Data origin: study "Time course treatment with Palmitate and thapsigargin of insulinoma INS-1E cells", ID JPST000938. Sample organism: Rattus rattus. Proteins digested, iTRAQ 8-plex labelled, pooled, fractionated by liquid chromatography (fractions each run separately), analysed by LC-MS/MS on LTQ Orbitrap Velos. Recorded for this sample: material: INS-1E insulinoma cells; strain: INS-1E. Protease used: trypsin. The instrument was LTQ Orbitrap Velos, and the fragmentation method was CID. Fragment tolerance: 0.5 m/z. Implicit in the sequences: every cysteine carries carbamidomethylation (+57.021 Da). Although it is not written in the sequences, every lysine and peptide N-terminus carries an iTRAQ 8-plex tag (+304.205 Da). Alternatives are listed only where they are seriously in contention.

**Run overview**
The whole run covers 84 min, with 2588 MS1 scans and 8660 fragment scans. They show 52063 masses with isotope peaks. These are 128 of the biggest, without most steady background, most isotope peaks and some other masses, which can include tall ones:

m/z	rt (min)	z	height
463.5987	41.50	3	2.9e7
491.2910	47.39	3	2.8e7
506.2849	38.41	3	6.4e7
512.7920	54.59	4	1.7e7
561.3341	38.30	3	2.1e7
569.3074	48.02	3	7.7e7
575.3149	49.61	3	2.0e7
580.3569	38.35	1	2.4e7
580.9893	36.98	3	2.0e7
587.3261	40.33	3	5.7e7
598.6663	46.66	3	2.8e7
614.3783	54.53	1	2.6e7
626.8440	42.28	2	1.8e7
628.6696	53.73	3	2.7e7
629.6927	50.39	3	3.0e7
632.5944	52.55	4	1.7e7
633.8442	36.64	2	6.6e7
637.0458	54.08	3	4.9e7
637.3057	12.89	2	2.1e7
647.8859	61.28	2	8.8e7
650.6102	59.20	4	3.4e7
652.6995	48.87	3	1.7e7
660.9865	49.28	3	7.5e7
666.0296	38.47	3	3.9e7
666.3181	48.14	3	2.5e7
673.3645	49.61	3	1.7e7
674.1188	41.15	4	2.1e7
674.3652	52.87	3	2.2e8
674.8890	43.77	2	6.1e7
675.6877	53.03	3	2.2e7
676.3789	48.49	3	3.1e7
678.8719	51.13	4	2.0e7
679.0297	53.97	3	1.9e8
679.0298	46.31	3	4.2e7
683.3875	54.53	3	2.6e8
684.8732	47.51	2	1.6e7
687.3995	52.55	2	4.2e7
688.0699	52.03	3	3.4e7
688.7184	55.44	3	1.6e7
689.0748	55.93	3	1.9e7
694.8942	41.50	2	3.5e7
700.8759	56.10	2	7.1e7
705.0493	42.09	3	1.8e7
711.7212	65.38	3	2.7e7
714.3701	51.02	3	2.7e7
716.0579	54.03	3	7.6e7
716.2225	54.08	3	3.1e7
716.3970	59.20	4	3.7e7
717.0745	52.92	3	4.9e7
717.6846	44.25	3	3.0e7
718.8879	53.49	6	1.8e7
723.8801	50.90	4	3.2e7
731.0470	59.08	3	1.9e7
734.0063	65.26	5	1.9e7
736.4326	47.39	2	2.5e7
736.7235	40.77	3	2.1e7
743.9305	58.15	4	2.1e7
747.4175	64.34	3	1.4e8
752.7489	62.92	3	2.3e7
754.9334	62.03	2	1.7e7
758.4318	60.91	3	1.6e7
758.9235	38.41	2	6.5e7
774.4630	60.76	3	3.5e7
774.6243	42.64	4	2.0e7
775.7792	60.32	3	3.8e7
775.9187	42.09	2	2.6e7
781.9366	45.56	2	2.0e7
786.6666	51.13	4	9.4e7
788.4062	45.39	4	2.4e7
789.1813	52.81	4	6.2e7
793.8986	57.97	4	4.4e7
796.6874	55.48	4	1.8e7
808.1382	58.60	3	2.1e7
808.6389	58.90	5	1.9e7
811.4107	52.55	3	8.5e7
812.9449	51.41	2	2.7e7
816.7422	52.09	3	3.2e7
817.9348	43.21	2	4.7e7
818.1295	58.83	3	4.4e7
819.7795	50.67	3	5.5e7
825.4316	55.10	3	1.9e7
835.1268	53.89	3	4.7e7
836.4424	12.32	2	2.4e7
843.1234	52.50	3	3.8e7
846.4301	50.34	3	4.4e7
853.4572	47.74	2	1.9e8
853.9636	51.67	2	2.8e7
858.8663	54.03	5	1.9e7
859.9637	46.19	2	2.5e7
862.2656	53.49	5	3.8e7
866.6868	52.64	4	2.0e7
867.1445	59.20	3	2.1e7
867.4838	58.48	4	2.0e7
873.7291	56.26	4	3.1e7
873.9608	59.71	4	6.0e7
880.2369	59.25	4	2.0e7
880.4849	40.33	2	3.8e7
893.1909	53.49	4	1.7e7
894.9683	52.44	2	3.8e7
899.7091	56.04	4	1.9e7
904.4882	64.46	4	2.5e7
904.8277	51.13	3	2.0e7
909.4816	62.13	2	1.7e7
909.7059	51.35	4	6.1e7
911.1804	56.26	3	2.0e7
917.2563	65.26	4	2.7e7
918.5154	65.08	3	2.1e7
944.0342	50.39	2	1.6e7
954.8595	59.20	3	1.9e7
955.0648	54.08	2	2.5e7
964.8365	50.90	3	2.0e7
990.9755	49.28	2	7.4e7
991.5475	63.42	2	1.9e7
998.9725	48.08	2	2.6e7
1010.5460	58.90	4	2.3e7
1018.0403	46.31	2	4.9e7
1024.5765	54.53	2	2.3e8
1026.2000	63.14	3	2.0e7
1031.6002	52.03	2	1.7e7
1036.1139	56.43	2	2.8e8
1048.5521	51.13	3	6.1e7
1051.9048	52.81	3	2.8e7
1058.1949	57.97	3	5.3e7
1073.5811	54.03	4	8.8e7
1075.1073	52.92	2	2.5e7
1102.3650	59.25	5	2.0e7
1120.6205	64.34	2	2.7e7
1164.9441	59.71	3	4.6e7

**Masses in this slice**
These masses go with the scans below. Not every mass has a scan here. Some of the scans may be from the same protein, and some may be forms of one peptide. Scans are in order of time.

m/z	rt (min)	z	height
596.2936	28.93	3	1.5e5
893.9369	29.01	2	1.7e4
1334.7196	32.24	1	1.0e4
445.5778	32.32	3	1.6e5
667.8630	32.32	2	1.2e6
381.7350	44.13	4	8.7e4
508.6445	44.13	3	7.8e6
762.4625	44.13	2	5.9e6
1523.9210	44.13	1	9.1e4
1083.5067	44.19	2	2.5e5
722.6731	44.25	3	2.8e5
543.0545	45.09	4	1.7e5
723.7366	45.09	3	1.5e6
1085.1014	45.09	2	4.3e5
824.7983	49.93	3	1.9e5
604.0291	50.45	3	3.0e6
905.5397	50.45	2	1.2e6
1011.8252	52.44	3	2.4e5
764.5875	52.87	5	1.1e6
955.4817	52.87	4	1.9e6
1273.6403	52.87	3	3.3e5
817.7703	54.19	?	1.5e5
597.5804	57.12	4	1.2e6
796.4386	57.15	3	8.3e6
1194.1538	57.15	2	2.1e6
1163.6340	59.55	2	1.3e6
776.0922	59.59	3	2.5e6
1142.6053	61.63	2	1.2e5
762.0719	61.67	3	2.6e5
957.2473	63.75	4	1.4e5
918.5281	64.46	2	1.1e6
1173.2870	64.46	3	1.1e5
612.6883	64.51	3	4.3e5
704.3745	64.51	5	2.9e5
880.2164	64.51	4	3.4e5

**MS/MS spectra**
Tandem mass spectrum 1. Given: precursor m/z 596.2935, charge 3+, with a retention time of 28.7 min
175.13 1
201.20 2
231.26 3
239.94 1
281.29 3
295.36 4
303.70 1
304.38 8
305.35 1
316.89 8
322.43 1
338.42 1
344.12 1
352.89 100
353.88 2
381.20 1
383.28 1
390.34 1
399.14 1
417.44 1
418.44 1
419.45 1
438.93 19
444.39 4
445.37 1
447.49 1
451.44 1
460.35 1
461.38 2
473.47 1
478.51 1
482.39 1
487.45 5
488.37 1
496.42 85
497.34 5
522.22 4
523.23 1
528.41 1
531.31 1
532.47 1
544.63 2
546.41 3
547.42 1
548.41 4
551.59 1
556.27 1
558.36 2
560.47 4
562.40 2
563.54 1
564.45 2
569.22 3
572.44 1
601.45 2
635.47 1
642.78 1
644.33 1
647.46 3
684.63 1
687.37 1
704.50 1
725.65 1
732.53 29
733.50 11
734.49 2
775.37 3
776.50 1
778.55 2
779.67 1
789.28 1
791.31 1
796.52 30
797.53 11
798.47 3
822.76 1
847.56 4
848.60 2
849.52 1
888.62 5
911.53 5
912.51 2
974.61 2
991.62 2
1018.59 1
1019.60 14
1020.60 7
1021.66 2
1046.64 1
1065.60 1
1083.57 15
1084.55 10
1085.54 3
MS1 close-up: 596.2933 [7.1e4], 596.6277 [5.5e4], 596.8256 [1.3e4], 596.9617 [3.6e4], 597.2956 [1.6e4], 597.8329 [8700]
Assigned peaks: 231.26 [b1++]; 295.36 [b2++]; 352.89 [b3++]; 438.93 [b5++]; 487.45 [b6-H2O++]; 496.42 [b6++]; 569.22 [y4-NH3+]; 796.52 [y6+]; 797.53 [y6+ M+1]; 911.53 [y7+]; 912.51 [y7+ M+1]; 1083.57 [y9+]; 1084.55 [y9+ M+1]
Assignment: RQN[+0.9840]GDDPLM[+15.9949]TYR, 0.98
From: Prelamin-A/C (Lmna, P48679, Rattus norvegicus)

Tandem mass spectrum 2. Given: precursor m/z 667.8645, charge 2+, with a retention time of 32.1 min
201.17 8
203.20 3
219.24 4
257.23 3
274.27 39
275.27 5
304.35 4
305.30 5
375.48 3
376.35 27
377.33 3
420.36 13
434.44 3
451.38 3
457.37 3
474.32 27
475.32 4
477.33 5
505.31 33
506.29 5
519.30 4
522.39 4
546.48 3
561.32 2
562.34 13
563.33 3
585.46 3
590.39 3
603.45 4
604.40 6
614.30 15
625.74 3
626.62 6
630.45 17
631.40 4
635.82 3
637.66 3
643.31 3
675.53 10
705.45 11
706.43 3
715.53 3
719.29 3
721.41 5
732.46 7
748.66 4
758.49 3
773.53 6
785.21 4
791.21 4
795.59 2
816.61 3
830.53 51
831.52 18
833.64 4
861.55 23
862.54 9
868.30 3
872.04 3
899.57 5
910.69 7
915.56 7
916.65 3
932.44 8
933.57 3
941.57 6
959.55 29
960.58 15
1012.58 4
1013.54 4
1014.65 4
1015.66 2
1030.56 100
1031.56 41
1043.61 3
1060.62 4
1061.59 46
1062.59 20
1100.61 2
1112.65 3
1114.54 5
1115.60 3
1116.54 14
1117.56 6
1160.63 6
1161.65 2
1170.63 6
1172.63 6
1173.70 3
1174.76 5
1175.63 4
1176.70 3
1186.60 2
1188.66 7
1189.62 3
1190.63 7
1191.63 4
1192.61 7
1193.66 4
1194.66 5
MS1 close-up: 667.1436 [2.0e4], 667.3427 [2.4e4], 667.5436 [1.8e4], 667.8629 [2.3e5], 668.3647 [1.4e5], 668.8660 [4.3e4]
Assigned peaks: 257.23 [y2-NH3+]; 274.27 [y2+]; 376.35 [b1+]; 377.33 [b1+ M+1]; 474.32 [y4+]; 475.32 [y4+ M+1]; 477.33 [a2+]; 505.31 [b2+]; 506.29 [b2+ M+1]; 562.34 [b3+]; 563.33 [b3+ M+1]; 603.45 [y5+]; 675.53 [b4+]; 732.46 [b5+]; 773.53 [y7+]; 830.53 [y8+]; 831.52 [y8+ M+1]; 861.55 [b6+]; 862.54 [b6+ M+1]; 932.44 [b7+]; 933.57 [b7+ M+1]; 941.57 [y9-H2O+]; 959.55 [y9+]; 960.58 [y9+ M+1]; 1043.61 [b8-H2O+]; 1061.59 [b8+]; 1062.59 [b8+ M+1]; 1160.63 [b9+]; 1161.65 [b9+ M+1]
Assignment: AEGLGEAEVR, 0.99
From: WD repeat-containing protein 81 (Wdr81, D4A929, Rattus norvegicus)

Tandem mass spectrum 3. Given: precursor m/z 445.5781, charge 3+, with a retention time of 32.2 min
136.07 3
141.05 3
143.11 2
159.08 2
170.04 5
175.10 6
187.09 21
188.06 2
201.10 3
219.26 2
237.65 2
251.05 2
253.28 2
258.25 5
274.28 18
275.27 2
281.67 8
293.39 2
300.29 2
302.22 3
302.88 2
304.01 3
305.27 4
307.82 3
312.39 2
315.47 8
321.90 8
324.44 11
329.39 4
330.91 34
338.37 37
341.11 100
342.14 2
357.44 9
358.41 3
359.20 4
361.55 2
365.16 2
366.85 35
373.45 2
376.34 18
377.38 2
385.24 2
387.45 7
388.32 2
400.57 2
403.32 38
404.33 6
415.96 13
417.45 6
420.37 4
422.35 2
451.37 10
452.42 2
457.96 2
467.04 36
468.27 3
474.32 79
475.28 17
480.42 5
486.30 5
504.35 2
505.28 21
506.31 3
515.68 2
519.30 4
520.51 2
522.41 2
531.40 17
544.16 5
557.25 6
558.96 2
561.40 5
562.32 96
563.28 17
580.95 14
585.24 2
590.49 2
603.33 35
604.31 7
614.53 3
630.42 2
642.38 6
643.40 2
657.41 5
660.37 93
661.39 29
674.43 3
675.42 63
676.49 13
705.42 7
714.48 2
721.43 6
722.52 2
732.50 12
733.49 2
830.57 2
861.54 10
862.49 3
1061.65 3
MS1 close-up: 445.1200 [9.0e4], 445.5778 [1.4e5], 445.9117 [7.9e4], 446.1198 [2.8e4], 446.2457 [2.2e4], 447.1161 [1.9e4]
Same neutral mass as scan 2, in a different charge state and at about the same time. Shared peaks include that scan's b3+, b4+, b5+, b6+, b8+, y2+, y4+ and y5+.
Assigned peaks: 175.10 [y1+]; 274.28 [y2+]; 302.22 [y5++]; 321.90 [y6-H2O++]; 330.91 [y6++]; 338.37 [b4++]; 366.85 [b5++]; 376.34 [b1+]; 377.38 [b1+ M+1]; 385.24 [y3-H2O+]; 387.45 [y7++]; 403.32 [y3+]; 404.33 [y3+ M+1]; 415.96 [y8++]; 467.04 [b7++]; 474.32 [y4+]; 475.28 [y4+ M+1]; 480.42 [y9++]; 505.28 [b2+]; 506.31 [b2+ M+1]; 531.40 [b8++]; 562.32 [b3+]; 563.28 [b3+ M+1]; 580.95 [b9++]; 603.33 [y5+]; 604.31 [y5+ M+1]; 642.38 [y6-H2O+]; 643.40 [y6-H2O+ M+1]; 657.41 [b4-H2O+]; 660.37 [y6+]; 661.39 [y6+ M+1]; 675.42 [b4+]; 676.49 [b4+ M+1]; 732.50 [b5+]; 733.49 [b5+ M+1]; 861.54 [b6+]; 862.49 [b6+ M+1]; 1061.65 [b8+]
Assignment: AEGLGEAEVR, 0.99
From: WD repeat-containing protein 81 (Wdr81, D4A929, Rattus norvegicus)

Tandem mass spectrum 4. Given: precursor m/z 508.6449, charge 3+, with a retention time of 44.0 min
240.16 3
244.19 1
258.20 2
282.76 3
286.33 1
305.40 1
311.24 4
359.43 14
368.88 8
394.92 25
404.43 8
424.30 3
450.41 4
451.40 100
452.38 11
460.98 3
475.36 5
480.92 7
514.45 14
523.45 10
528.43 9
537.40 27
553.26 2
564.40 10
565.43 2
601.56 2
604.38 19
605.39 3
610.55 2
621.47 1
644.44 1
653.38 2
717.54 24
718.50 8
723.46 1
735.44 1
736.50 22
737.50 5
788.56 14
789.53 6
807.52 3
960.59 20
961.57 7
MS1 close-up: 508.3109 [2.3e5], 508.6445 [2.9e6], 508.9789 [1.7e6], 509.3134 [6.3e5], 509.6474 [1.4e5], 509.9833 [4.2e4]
Assigned peaks: 282.76 [y2++]; 311.24 [y3++]; 359.43 [b4++]; 368.88 [y4++]; 394.92 [b5++]; 404.43 [y5++]; 451.40 [y1+]; 460.98 [y6++]; 475.36 [b2+]; 480.92 [b7++]; 528.43 [b8-H2O++]; 537.40 [b8++]; 564.40 [y2+]; 565.43 [y2+ M+1]; 604.38 [b3+]; 605.39 [b3+ M+1]; 621.47 [y3+]; 717.54 [b4+]; 718.50 [b4+ M+1]; 736.50 [y4+]; 737.50 [y4+ M+1]; 788.56 [b5+]; 789.53 [b5+ M+1]; 807.52 [y5+]; 960.59 [b7+]; 961.57 [b7+ M+1]
Assignment: GLELAN[+0.9840]GIK, 0.98
From: Insulin-degrading enzyme (Ide, P35559, Rattus norvegicus)

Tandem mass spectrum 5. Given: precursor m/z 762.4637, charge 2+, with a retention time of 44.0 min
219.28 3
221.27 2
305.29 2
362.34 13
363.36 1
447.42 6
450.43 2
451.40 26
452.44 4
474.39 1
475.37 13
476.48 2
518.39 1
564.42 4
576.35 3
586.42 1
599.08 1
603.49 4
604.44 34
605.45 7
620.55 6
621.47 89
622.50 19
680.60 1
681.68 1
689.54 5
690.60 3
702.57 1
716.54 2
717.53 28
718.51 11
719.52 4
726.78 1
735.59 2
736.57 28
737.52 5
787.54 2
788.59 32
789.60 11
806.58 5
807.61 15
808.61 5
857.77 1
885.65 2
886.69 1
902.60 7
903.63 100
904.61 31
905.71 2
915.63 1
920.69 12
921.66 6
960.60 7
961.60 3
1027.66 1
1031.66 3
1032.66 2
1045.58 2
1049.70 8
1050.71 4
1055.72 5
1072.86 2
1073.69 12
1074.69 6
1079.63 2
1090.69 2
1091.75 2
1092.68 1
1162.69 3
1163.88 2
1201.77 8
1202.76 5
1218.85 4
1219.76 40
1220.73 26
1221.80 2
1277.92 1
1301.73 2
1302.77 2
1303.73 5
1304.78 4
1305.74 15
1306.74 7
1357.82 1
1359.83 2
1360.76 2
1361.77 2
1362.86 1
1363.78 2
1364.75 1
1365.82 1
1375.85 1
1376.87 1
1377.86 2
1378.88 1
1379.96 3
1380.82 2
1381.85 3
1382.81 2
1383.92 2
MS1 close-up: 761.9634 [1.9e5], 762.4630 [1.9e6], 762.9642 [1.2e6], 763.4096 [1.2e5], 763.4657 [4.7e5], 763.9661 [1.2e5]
Same neutral mass as scan 4, at another charge and at about the same time. Recurring here: that scan's b4+, b5+, b7+, y1+, y2+, y3+, y4+ and y5+.
Assigned peaks: 362.34 [b1+]; 363.36 [b1+ M+1]; 447.42 [a2+]; 451.40 [y1+]; 452.44 [y1+ M+1]; 475.37 [b2+]; 476.48 [b2+ M+1]; 564.42 [y2+]; 603.49 [y3-H2O+]; 604.44 [b3+]; 605.45 [b3+ M+1]; 621.47 [y3+]; 622.50 [y3+ M+1]; 689.54 [a4+]; 717.53 [b4+]; 718.51 [b4+ M+1]; 736.57 [y4+]; 737.52 [y4+ M+1]; 788.59 [b5+]; 789.60 [b5+ M+1]; 807.61 [y5+]; 808.61 [y5+ M+1]; 885.65 [b6-H2O+]; 886.69 [b6-H2O+ M+1]; 902.60 [y6-H2O+]; 903.63 [b6+]; 904.61 [b6+ M+1]; 920.69 [y6+]; 921.66 [y6+ M+1]; 960.60 [b7+]; 961.60 [b7+ M+1]; 1031.66 [y7-H2O+]; 1049.70 [y7+]; 1050.71 [y7+ M+1]; 1055.72 [b8-H2O+]; 1073.69 [b8+]; 1074.69 [b8+ M+1]; 1162.69 [y8+]; 1163.88 [y8+ M+1]
Assignment: GLELAN[+0.9840]GIK, 0.99
From: Insulin-degrading enzyme (Ide, P35559, Rattus norvegicus)

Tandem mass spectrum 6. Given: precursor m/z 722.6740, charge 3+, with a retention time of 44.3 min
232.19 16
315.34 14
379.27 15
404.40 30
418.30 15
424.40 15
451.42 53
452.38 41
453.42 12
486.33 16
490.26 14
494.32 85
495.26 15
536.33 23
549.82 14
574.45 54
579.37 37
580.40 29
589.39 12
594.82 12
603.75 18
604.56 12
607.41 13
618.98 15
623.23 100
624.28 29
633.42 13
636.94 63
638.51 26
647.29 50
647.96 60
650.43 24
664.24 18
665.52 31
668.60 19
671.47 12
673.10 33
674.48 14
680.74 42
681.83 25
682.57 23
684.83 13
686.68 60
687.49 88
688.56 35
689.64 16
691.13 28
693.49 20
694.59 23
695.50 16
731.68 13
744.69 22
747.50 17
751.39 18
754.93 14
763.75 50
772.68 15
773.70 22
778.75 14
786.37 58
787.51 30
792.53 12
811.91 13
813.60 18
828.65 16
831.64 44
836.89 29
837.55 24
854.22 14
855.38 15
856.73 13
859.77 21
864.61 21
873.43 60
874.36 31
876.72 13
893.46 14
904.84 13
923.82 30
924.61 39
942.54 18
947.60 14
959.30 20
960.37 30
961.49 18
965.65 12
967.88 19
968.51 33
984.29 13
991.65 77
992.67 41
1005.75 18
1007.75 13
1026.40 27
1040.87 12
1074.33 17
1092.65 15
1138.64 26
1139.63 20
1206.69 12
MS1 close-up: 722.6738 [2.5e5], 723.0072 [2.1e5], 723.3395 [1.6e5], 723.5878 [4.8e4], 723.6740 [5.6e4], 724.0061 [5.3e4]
Assigned peaks: 232.19 [y2+]; 379.27 [y3+]; 404.40 [b1+]; 494.32 [y4+]; 495.26 [y4+ M+1]; 574.45 [b3+]; 623.23 [y5+]; 624.28 [y5+ M+1]; 647.29 [b10++]; 668.60 [y11++]; 687.49 [b4+]; 688.56 [b4+ M+1]; 691.13 [b11++]; 772.68 [b12++]; 786.37 [y6+]; 787.51 [y6+ M+1]; 813.60 [b6-H2O+]; 831.64 [b6+]; 836.89 [b13++]; 855.38 [y7-H2O+]; 873.43 [y7+]; 874.36 [y7+ M+1]; 960.37 [y8+]; 961.49 [y8+ M+1]; 991.65 [b7+]; 992.67 [b7+ M+1]; 1092.65 [b8+]; 1206.69 [b9+]
Assignment: VGLIGSCTNSSYEDM[+15.9949]GR, 0.99
From: Aconitate hydratase, mitochondrial (Aco2, Q9ER34, Rattus norvegicus)

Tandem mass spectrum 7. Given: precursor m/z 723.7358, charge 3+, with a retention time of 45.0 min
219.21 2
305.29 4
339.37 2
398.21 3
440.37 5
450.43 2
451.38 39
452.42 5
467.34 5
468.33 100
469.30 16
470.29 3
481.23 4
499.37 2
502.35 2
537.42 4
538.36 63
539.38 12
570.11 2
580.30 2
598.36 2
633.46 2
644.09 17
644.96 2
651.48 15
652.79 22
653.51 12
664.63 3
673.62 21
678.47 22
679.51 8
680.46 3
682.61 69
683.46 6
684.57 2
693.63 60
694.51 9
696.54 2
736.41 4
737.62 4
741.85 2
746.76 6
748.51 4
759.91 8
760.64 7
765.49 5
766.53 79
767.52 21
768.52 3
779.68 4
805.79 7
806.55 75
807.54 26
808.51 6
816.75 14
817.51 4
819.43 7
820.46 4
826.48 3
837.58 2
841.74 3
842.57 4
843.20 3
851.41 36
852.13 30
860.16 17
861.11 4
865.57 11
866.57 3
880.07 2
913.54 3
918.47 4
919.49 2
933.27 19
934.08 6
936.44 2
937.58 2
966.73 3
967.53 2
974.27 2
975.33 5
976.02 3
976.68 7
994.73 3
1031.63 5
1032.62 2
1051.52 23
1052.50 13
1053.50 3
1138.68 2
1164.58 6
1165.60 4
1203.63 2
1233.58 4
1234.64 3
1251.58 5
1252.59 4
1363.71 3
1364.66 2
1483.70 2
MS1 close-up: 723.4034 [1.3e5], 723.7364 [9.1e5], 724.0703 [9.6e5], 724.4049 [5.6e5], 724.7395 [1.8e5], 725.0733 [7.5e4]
Assigned peaks: 440.37 [a1+]; 451.38 [y1+]; 452.42 [y1+ M+1]; 468.33 [b1+]; 469.30 [b1+ M+1]; 537.42 [a2+]; 538.36 [y2+]; 539.38 [y2+ M+1]; 633.46 [y3-H2O+]; 644.09 [b9-H2O++]; 651.48 [y3+]; 652.79 [b9++]; 673.62 [y10-H2O++]; 678.47 [b3+]; 679.51 [b3+ M+1]; 682.61 [y10++]; 693.63 [b10-H2O++]; 748.51 [y4-H2O+]; 759.91 [b11++]; 766.53 [y4+]; 767.52 [y4+ M+1]; 806.55 [b4+]; 807.54 [b4+ M+1]; 816.75 [b12++]; 851.41 [y13++]; 860.16 [b13++]; 865.57 [y5+]; 866.57 [y5+ M+1]; 966.73 [y6+]; 967.53 [y6+ M+1]; 1031.63 [b6+]; 1032.62 [b6+ M+1]; 1138.68 [y8+]; 1203.63 [b8+]; 1363.71 [y10+]; 1364.66 [y10+ M+1]
Assignment: YPIQPQGDTVDLSK, 0.99
From: Alpha-N-acetylglucosaminidase (Naglu, D3ZZL3, Rattus norvegicus)

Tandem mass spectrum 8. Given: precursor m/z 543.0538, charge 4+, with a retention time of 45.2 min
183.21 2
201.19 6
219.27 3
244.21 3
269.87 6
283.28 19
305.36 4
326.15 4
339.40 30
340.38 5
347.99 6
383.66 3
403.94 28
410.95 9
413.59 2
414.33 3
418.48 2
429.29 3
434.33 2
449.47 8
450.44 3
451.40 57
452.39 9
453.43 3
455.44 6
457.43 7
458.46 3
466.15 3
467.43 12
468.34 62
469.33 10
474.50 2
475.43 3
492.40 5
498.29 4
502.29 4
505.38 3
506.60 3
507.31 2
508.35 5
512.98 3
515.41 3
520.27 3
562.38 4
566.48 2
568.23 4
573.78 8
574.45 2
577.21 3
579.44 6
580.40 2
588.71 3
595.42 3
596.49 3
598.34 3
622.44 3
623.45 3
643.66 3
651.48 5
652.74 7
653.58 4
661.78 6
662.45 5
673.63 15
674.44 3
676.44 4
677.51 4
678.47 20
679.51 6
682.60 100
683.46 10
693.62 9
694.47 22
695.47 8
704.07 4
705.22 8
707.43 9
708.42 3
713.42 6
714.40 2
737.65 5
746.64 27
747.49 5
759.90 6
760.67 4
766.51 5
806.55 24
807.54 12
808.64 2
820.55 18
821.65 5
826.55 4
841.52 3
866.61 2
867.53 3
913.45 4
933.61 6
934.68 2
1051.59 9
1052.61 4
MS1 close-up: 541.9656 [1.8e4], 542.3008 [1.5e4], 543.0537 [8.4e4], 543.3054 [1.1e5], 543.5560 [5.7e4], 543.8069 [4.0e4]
The same neutral mass as scan 7, in a different charge state and at about the same time. The peaks in common include scan 7's b1+, b3+, b4+, y1+, y3+, y4+ and y10++.
Assigned peaks: 283.28 [b2++]; 403.94 [b4++]; 451.40 [y1+]; 452.39 [y1+ M+1]; 468.34 [b1+]; 469.33 [b1+ M+1]; 651.48 [y3+]; 673.63 [y10-H2O++]; 678.47 [b3+]; 679.51 [b3+ M+1]; 682.60 [y10++]; 693.62 [b10-H2O++]; 746.64 [y11++]; 766.51 [y4+]; 806.55 [b4+]; 807.54 [b4+ M+1]
Assignment: YPIQPQGDTVDLSK, 0.99
From: Alpha-N-acetylglucosaminidase (Naglu, D3ZZL3, Rattus norvegicus)

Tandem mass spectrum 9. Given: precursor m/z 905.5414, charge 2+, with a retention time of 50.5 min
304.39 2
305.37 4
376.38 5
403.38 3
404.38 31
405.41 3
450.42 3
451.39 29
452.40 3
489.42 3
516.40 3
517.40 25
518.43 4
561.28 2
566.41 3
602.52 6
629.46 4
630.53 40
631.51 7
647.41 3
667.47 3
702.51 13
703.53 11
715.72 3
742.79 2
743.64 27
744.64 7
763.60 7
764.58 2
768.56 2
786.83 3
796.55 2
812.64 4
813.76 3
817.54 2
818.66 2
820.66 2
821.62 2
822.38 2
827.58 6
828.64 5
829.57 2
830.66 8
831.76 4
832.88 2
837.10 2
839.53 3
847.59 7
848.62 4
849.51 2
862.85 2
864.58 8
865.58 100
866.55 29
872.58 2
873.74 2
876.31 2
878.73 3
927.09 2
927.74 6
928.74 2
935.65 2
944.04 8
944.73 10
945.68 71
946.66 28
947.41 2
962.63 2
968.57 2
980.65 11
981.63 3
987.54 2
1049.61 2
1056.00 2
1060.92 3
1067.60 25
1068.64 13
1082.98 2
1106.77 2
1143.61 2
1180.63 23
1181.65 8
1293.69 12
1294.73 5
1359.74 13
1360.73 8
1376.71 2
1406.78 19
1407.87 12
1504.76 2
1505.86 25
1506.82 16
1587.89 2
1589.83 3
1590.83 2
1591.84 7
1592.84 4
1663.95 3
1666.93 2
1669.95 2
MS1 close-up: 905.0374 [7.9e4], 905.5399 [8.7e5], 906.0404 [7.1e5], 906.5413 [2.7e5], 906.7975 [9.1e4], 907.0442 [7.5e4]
Assigned peaks: 376.38 [a1+]; 404.38 [b1+]; 405.41 [b1+ M+1]; 451.39 [y1+]; 452.40 [y1+ M+1]; 489.42 [a2+]; 517.40 [b2+]; 518.43 [b2+ M+1]; 566.41 [y2+]; 602.52 [a3+]; 630.53 [b3+]; 631.51 [b3+ M+1]; 647.41 [y9++]; 667.47 [y3+]; 715.72 [a4+]; 743.64 [b4+]; 744.64 [b4+ M+1]; 812.64 [b5-H2O+]; 813.76 [b5-H2O+ M+1]; 830.66 [b5+]; 831.76 [b5+ M+1]; 847.59 [y5-H2O+]; 865.58 [y5+]; 866.55 [y5+ M+1]; 927.74 [b6-H2O+]; 928.74 [b6-H2O+ M+1]; 945.68 [b6+]; 946.66 [b6+ M+1]; 962.63 [y6-H2O+]; 980.65 [y6+]; 981.63 [y6+ M+1]; 1049.61 [y7-H2O+]; 1067.60 [y7+]; 1068.64 [y7+ M+1]; 1180.63 [y8+]; 1181.65 [y8+ M+1]; 1293.69 [y9+]; 1294.73 [y9+ M+1]; 1359.74 [b10+]; 1360.73 [b10+ M+1]; 1406.78 [y10+]; 1407.87 [y10+ M+1]
Assignment: VLLISDPTTDK, 0.99
From: Insulin-degrading enzyme (Ide, P35559, Rattus norvegicus)

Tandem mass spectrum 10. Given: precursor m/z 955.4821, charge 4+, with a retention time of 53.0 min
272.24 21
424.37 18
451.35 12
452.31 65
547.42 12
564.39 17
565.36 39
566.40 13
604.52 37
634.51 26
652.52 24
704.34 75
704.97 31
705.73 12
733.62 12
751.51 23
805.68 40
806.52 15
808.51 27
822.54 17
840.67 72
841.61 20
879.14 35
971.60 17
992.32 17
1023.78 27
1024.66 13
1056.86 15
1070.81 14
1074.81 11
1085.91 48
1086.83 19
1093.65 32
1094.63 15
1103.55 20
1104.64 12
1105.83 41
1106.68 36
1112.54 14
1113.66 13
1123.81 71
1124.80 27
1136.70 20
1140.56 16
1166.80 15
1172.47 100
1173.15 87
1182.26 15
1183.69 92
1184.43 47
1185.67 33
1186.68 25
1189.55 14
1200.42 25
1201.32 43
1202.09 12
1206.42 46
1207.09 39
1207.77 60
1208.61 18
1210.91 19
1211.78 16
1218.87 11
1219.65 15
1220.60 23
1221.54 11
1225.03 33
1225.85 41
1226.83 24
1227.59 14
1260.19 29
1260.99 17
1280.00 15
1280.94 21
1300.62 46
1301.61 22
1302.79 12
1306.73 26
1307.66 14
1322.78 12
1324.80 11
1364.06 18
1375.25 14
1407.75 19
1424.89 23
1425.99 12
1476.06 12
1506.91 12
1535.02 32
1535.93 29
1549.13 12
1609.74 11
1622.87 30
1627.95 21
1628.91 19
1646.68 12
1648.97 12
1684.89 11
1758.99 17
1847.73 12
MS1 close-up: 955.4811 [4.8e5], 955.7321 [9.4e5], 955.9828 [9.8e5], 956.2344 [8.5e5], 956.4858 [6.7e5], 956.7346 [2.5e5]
Assigned peaks: 272.24 [y2+]; 424.37 [a1+]; 452.31 [b1+]; 547.42 [y6++ or b2-H2O+]; 564.39 [y4+]; 565.36 [b2+]; 566.40 [b2+ M+1]; 604.52 [y7++]; 652.52 [b3+]; 704.34 [y9++]; 751.51 [b4+]; 805.68 [y11++]; 808.51 [b5+]; 840.67 [y18+++]; 879.14 [y19+++]; 971.60 [b6+]; 1023.78 [y23+++]; 1056.86 [y24+++]; 1085.91 [b23+++ or y25+++]; 1093.65 [y6+]; 1094.63 [y6+ M+1]; 1105.83 [b16++]; 1136.70 [y16-H2O++]; 1206.42 [b18++]; 1207.77 [y7+]; 1208.61 [y7+ M+1]; 1260.19 [y18++]; 1300.62 [b9+]; 1301.61 [b9+ M+1]; 1306.73 [b20++]; 1375.25 [y20++]; 1407.75 [y9+]; 1424.89 [y21++]; 1535.02 [y23++]; 1609.74 [y11+]; 1627.95 [y25++]
Assignment: FISVGYVDDTQFVRYDSDAENPKYEPR, 0.99
From: MHC class Ib alpha chain (O62935, Rattus norvegicus)

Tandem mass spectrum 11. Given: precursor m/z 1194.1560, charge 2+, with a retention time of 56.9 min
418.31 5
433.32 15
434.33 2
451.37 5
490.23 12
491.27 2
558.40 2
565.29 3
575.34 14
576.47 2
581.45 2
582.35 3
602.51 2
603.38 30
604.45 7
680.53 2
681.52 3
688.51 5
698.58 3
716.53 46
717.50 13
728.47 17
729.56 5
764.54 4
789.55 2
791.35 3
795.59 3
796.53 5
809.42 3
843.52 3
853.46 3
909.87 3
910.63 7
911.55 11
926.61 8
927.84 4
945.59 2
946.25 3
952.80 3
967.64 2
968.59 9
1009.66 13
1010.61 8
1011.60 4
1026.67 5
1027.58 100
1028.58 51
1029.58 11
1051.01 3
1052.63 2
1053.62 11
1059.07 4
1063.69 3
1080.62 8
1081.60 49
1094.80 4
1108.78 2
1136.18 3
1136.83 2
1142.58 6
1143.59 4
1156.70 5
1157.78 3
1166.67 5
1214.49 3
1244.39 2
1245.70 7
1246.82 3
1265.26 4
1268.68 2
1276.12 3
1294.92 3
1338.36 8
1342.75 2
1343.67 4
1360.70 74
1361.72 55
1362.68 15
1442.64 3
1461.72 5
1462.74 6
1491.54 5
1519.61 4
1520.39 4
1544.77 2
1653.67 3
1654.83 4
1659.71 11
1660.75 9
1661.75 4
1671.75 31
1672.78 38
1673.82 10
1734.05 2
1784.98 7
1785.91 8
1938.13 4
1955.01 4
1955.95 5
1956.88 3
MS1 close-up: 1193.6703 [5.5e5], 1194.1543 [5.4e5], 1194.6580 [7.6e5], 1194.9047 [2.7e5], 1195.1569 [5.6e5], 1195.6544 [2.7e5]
Assigned peaks: 433.32 [b1+]; 451.37 [y1+]; 490.23 [b2+]; 491.27 [b2+ M+1]; 565.29 [y2+]; 575.34 [a3+]; 603.38 [b3+]; 604.45 [b3+ M+1]; 688.51 [a4+]; 698.58 [b4-H2O+]; 716.53 [b4+]; 717.50 [b4+ M+1]; 728.47 [y3+]; 729.56 [y3+ M+1]; 795.59 [b5-H2O+]; 796.53 [b5-NH3+]; 843.52 [y4+]; 926.61 [b6+]; 1009.66 [b7-H2O+]; 1027.58 [y6+ or b7+]; 1142.58 [y7+]; 1143.59 [y7+ M+1]; 1156.70 [b8-H2O+]; 1245.70 [b9+]; 1246.82 [b9+ M+1]; 1360.70 [y9+]; 1361.72 [y9+ M+1]; 1461.72 [y10+]; 1462.74 [y10+ M+1]; 1544.77 [b12+]; 1654.83 [y12-NH3+]; 1659.71 [b13+]; 1660.75 [b13+ M+1]; 1671.75 [y12+]; 1672.78 [y12+ M+1]; 1784.98 [y13+]; 1785.91 [y13+ M+1]; 1955.01 [y15+]; 1955.95 [y15+ M+1]
Assignment: QGLLPLTFADPSDYNK, 0.99
From: Aconitate hydratase, mitochondrial (Aco2, Q9ER34, Rattus norvegicus)

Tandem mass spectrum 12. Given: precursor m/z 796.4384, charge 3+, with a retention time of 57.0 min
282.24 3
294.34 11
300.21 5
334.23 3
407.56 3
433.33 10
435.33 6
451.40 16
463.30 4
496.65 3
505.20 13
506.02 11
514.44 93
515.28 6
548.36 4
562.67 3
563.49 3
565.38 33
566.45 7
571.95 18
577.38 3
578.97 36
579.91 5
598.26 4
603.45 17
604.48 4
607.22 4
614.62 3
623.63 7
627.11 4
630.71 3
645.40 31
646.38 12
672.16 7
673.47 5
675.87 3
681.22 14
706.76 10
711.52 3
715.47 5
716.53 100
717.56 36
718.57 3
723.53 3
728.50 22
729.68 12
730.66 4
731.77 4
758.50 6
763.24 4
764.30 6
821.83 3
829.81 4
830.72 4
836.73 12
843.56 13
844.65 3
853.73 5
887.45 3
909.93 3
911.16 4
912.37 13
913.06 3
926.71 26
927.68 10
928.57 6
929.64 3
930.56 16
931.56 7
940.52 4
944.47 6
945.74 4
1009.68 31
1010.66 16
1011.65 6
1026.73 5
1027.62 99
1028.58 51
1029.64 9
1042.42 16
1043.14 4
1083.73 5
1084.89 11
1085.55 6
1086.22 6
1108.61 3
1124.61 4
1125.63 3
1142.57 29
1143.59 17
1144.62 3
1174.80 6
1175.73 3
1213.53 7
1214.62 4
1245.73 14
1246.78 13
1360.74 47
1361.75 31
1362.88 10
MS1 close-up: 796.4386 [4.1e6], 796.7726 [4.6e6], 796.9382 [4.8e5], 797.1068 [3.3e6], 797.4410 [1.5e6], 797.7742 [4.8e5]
The same neutral mass as scan 11, in a different charge state and at about the same time. Recurring here: scan 11's b6+, b9+, y1+, y2+, y3+, y4+, y7+ and y9+.
Assigned peaks: 433.33 [b1+]; 451.40 [y1+]; 514.44 [y6++ or b7++]; 548.36 [y2-NH3+]; 565.38 [y2+]; 566.45 [y2+ M+1]; 571.95 [y7++]; 578.97 [b8-H2O++]; 603.45 [b3+]; 604.48 [b3+ M+1]; 681.22 [b10++ or y9++]; 716.53 [b4+]; 717.56 [b4+ M+1]; 728.50 [y3+]; 836.73 [y12++]; 843.56 [y4+]; 844.65 [y4+ M+1]; 912.37 [b14++]; 926.71 [b6+]; 927.68 [b6+ M+1]; 930.56 [y5+]; 931.56 [y5+ M+1]; 1009.68 [b7-H2O+]; 1027.62 [y6+]; 1028.58 [y6+ M+1]; 1124.61 [y7-H2O+]; 1142.57 [y7+]; 1143.59 [y7+ M+1]; 1174.80 [b8+]; 1175.73 [b8+ M+1]; 1245.73 [b9+]; 1246.78 [b9+ M+1]; 1360.74 [y9+]; 1361.75 [y9+ M+1]
Assignment: QGLLPLTFADPSDYNK, 0.99
From: Aconitate hydratase, mitochondrial (Aco2, Q9ER34, Rattus norvegicus)

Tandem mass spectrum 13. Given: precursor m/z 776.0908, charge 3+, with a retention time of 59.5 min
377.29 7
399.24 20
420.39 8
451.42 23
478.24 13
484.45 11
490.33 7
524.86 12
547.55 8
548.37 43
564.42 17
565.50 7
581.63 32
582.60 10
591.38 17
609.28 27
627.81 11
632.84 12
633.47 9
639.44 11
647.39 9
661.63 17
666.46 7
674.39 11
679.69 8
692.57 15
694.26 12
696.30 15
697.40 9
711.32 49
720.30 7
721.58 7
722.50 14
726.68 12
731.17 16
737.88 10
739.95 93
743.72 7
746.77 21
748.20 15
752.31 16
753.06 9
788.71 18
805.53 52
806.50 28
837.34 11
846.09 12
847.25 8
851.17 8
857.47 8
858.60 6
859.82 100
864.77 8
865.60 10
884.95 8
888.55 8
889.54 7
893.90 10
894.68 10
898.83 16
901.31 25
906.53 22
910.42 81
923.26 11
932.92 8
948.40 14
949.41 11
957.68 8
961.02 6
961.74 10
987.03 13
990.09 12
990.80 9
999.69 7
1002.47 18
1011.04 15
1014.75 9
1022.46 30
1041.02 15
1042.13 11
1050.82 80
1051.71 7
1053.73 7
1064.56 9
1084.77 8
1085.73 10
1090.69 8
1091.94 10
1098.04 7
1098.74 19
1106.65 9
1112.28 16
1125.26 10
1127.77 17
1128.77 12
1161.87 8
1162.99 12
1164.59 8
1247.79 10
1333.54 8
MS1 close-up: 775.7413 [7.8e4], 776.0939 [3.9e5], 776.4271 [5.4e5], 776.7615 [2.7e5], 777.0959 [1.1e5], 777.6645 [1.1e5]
Assigned peaks: 420.39 [b1+]; 490.33 [y4-H2O+]; 591.38 [y5-H2O+ or y11-H2O++]; 609.28 [y5+]; 661.63 [b10++]; 711.32 [b11++]; 805.53 [y7+]; 806.50 [y7+ M+1]; 859.82 [b14++]; 906.53 [y8+]; 910.42 [b15++]; 990.09 [b16++]; 1014.75 [b7+]; 1098.04 [b18++]; 1127.77 [b8+]; 1128.77 [b8+ M+1]
Assignment: DLGPTLLIHGVTPVTCTDL, 0.99
From: Solute carrier family 12 member 9 (Slc12a9, Q66HR0, Rattus norvegicus)

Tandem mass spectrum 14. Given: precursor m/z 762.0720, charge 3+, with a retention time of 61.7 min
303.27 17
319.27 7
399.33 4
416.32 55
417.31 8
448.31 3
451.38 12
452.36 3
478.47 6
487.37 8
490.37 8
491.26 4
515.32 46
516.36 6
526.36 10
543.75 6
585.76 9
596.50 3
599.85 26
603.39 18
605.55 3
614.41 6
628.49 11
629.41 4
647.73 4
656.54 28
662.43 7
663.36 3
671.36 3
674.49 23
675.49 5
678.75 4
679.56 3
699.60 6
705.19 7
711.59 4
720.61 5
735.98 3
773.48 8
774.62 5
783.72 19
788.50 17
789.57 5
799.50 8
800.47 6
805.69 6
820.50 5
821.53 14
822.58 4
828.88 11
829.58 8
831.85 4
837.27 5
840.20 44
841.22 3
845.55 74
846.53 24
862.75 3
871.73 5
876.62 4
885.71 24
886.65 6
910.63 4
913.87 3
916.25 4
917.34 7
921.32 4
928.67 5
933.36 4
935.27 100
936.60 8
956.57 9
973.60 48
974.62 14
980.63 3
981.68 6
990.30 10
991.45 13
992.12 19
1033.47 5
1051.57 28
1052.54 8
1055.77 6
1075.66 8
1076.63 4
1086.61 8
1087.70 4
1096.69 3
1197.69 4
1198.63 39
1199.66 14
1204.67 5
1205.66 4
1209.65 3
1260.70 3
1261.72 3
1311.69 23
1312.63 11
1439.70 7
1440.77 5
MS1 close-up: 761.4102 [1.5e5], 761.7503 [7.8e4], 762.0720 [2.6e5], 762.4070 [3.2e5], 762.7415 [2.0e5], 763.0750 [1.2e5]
Assigned peaks: 303.27 [y2+]; 399.33 [y3-NH3+]; 416.32 [y3+]; 417.31 [y3+ M+1]; 487.37 [y8++]; 490.37 [b2+]; 515.32 [y4+]; 516.36 [y4+ M+1]; 526.36 [b7++]; 599.85 [b8++]; 603.39 [b3+]; 628.49 [y5+]; 629.41 [y5+ M+1]; 656.54 [b9++ or b4-H2O+]; 674.49 [b4+]; 675.49 [b4+ M+1]; 788.50 [y6+]; 789.57 [y6+ M+1]; 821.53 [b5+]; 822.58 [b5+ M+1]; 828.88 [b12++]; 845.55 [y7+]; 846.53 [y7+ M+1]; 885.71 [b13++]; 935.27 [b14++]; 936.60 [b6+]; 956.57 [y8-NH3+]; 973.60 [y8+]; 974.62 [y8+ M+1]; 991.45 [b15++]; 1051.57 [b7+]; 1052.54 [b7+ M+1]; 1086.61 [y9+]; 1087.70 [y9+ M+1]; 1198.63 [b8+]; 1199.66 [b8+ M+1]; 1311.69 [b9+]; 1312.63 [b9+ M+1]; 1439.70 [b10+]; 1440.77 [b10+ M+1]
Assignment: GQIAFDDFIQGCIVLQR, 0.99
From: Programmed cell death protein 6 (Pdcd6, G3V7W1, Rattus norvegicus)

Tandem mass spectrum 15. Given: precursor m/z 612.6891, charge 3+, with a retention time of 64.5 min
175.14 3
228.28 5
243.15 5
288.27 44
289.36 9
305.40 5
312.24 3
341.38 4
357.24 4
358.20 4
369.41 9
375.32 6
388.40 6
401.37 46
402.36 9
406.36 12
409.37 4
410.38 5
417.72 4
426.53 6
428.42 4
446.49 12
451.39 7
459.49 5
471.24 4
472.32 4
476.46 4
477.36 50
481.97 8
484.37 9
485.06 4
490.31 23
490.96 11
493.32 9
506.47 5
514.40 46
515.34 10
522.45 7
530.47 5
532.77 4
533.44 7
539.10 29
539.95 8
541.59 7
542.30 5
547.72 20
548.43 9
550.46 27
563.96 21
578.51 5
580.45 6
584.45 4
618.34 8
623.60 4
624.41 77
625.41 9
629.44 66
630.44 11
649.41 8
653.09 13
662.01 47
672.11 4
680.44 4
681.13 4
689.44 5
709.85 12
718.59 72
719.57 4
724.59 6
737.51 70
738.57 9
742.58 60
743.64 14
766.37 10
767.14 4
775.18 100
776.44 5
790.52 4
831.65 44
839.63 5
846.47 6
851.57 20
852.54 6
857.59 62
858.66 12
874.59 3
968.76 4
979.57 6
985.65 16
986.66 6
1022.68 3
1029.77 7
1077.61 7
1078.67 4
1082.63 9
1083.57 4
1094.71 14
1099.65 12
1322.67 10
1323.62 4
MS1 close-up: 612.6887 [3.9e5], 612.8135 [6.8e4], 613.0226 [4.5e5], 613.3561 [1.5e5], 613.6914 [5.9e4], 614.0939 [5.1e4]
Assigned peaks: 175.14 [y1+]; 288.27 [y2+]; 369.41 [b4++]; 401.37 [y3+]; 402.36 [y3+ M+1]; 406.36 [b1+]; 477.36 [b2+]; 484.37 [y8-H2O++]; 490.31 [b6++]; 493.32 [y8++]; 514.40 [y4+]; 515.34 [y4+ M+1]; 539.10 [b7-H2O++]; 547.72 [b7++]; 550.46 [y9++]; 624.41 [b3+]; 625.41 [b3+ M+1]; 629.44 [y5+]; 630.44 [y5+ M+1]; 653.09 [b9-H2O++]; 662.01 [b9++]; 680.44 [y11++]; 718.59 [b10++]; 724.59 [y6-H2O+]; 737.51 [b4+]; 738.57 [b4+ M+1]; 742.58 [y6+]; 743.64 [y6+ M+1]; 775.18 [b11++]; 831.65 [b12++]; 851.57 [b5+]; 852.54 [b5+ M+1]; 857.59 [y7+]; 858.66 [y7+ M+1]; 979.57 [b6+]; 985.65 [y8+]; 986.66 [y8+ M+1]; 1077.61 [b7-NH3+]; 1078.67 [b7-NH3+ M+1]; 1082.63 [y9-NH3+]; 1083.57 [y9-NH3+ M+1]; 1094.71 [b7+]; 1099.65 [y9+]; 1322.67 [b9+]; 1323.62 [b9+ M+1]
Assignment: TAFLNQDLDLLLR, 0.99
From: Alpha-N-acetylglucosaminidase (Naglu, D3ZZL3, Rattus norvegicus)

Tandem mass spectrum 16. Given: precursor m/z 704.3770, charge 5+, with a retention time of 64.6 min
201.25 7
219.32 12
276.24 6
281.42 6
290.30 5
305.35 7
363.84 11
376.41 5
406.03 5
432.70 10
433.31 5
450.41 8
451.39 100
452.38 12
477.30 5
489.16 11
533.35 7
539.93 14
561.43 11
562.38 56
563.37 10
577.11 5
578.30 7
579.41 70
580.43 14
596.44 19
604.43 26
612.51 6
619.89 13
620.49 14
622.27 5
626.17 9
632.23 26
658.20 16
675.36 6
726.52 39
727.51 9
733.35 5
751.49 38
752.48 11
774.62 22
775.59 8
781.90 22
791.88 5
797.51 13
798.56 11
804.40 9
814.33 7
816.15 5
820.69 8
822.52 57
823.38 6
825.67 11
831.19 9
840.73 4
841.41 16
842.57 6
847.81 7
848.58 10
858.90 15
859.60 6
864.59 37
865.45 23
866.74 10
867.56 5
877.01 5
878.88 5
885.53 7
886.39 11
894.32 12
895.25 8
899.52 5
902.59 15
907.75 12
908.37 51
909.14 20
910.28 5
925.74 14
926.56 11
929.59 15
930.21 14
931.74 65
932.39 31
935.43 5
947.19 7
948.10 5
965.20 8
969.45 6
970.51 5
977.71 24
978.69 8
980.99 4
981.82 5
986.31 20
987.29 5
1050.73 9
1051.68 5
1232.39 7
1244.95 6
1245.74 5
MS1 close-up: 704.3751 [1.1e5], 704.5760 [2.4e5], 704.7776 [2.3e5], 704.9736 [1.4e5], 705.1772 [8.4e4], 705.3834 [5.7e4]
Assigned peaks: 290.30 [y2++]; 363.84 [y3++]; 451.39 [y1+]; 452.38 [y1+ M+1]; 533.35 [b2+]; 561.43 [y2-H2O+]; 562.38 [y2-NH3+]; 563.37 [y2-NH3+ M+1]; 579.41 [y2+]; 580.43 [y2+ M+1]; 604.43 [b3+]; 726.52 [y3+]; 727.51 [y3+ M+1]; 751.49 [b4+]; 752.48 [b4+ M+1]; 774.62 [y10++]; 797.51 [y4+]; 831.19 [y11++]; 864.59 [b5+]; 865.45 [b5+ M+1]; 866.74 [y12++]; 894.32 [b10++]; 926.56 [y5+]; 929.59 [b11++]; 977.71 [b6+]; 978.69 [b6+ M+1]; 986.31 [b12++]; 1050.73 [b13++ or a7+]; 1232.39 [b16++]
Assignment: VEAFLITM[+15.9949]EKAIEDM[+15.9949]TEEAFQK, 0.99
From: Insulin-degrading enzyme (Ide, P35559, Rattus norvegicus)

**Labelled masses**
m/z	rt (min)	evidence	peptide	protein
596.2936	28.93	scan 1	RQN[+0.9840]GDDPLM[+15.9949]TYR	Lmna
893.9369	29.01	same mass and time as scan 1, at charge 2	RQN[+0.9840]GDDPLM[+15.9949]TYR	Lmna
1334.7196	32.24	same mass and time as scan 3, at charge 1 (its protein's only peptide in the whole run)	AEGLGEAEVR	Wdr81 (rests on one peptide)
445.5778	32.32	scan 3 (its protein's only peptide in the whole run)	AEGLGEAEVR	Wdr81 (rests on one peptide)
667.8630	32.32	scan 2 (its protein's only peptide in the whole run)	AEGLGEAEVR	Wdr81 (rests on one peptide)
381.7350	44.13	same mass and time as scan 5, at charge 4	GLELAN[+0.9840]GIK	Ide
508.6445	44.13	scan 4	GLELAN[+0.9840]GIK	Ide
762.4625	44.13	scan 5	GLELAN[+0.9840]GIK	Ide
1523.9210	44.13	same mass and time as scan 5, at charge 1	GLELAN[+0.9840]GIK	Ide
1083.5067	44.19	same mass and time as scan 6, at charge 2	VGLIGSCTNSSYEDM[+15.9949]GR	Aco2
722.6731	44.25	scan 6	VGLIGSCTNSSYEDM[+15.9949]GR	Aco2
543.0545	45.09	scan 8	YPIQPQGDTVDLSK	Naglu
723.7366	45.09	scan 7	YPIQPQGDTVDLSK	Naglu
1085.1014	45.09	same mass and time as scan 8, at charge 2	YPIQPQGDTVDLSK	Naglu
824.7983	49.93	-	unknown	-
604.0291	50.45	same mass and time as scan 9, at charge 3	VLLISDPTTDK	Ide
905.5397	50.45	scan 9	VLLISDPTTDK	Ide
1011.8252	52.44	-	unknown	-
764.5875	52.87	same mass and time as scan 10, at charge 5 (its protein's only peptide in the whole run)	FISVGYVDDTQFVRYDSDAENPKYEPR	MHC class Ib alpha chain (O62935) (rests on one peptide)
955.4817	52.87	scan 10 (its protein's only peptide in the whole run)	FISVGYVDDTQFVRYDSDAENPKYEPR	MHC class Ib alpha chain (O62935) (rests on one peptide)
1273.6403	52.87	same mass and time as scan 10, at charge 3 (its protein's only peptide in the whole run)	FISVGYVDDTQFVRYDSDAENPKYEPR	MHC class Ib alpha chain (O62935) (rests on one peptide)
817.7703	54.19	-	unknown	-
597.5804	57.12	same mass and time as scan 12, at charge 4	QGLLPLTFADPSDYNK	Aco2
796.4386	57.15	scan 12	QGLLPLTFADPSDYNK	Aco2
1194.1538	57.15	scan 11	QGLLPLTFADPSDYNK	Aco2
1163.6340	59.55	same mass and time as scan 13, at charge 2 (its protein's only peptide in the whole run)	DLGPTLLIHGVTPVTCTDL	Slc12a9 (rests on one peptide)
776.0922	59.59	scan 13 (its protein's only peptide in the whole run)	DLGPTLLIHGVTPVTCTDL	Slc12a9 (rests on one peptide)
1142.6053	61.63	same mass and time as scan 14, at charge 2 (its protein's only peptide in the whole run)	GQIAFDDFIQGCIVLQR	Pdcd6 (rests on one peptide)
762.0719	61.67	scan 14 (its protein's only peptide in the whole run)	GQIAFDDFIQGCIVLQR	Pdcd6 (rests on one peptide)
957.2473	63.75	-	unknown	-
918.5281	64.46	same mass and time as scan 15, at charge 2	TAFLNQDLDLLLR	Naglu
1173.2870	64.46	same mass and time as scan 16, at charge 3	VEAFLITM[+15.9949]EKAIEDM[+15.9949]TEEAFQK	Ide
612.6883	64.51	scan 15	TAFLNQDLDLLLR	Naglu
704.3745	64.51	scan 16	VEAFLITM[+15.9949]EKAIEDM[+15.9949]TEEAFQK	Ide
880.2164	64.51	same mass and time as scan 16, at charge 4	VEAFLITM[+15.9949]EKAIEDM[+15.9949]TEEAFQK	Ide

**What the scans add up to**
- Scans 4, 5, 9 and 16: 3 peptides of Insulin-degrading enzyme (Ide, P35559, Rattus norvegicus). These scans cover residues 66-85 and 863-884 of its 1019 residues.
- Scans 6, 11 and 12: 2 peptides of Aconitate hydratase, mitochondrial (Aco2, Q9ER34, Rattus norvegicus). These scans cover residues 379-395 and 702-717 of its 780 residues.
- Scans 7, 8 and 15: 2 peptides of Alpha-N-acetylglucosaminidase (Naglu, D3ZZL3, Rattus norvegicus). These scans cover residues 579-591 and 713-726 of its 739 residues.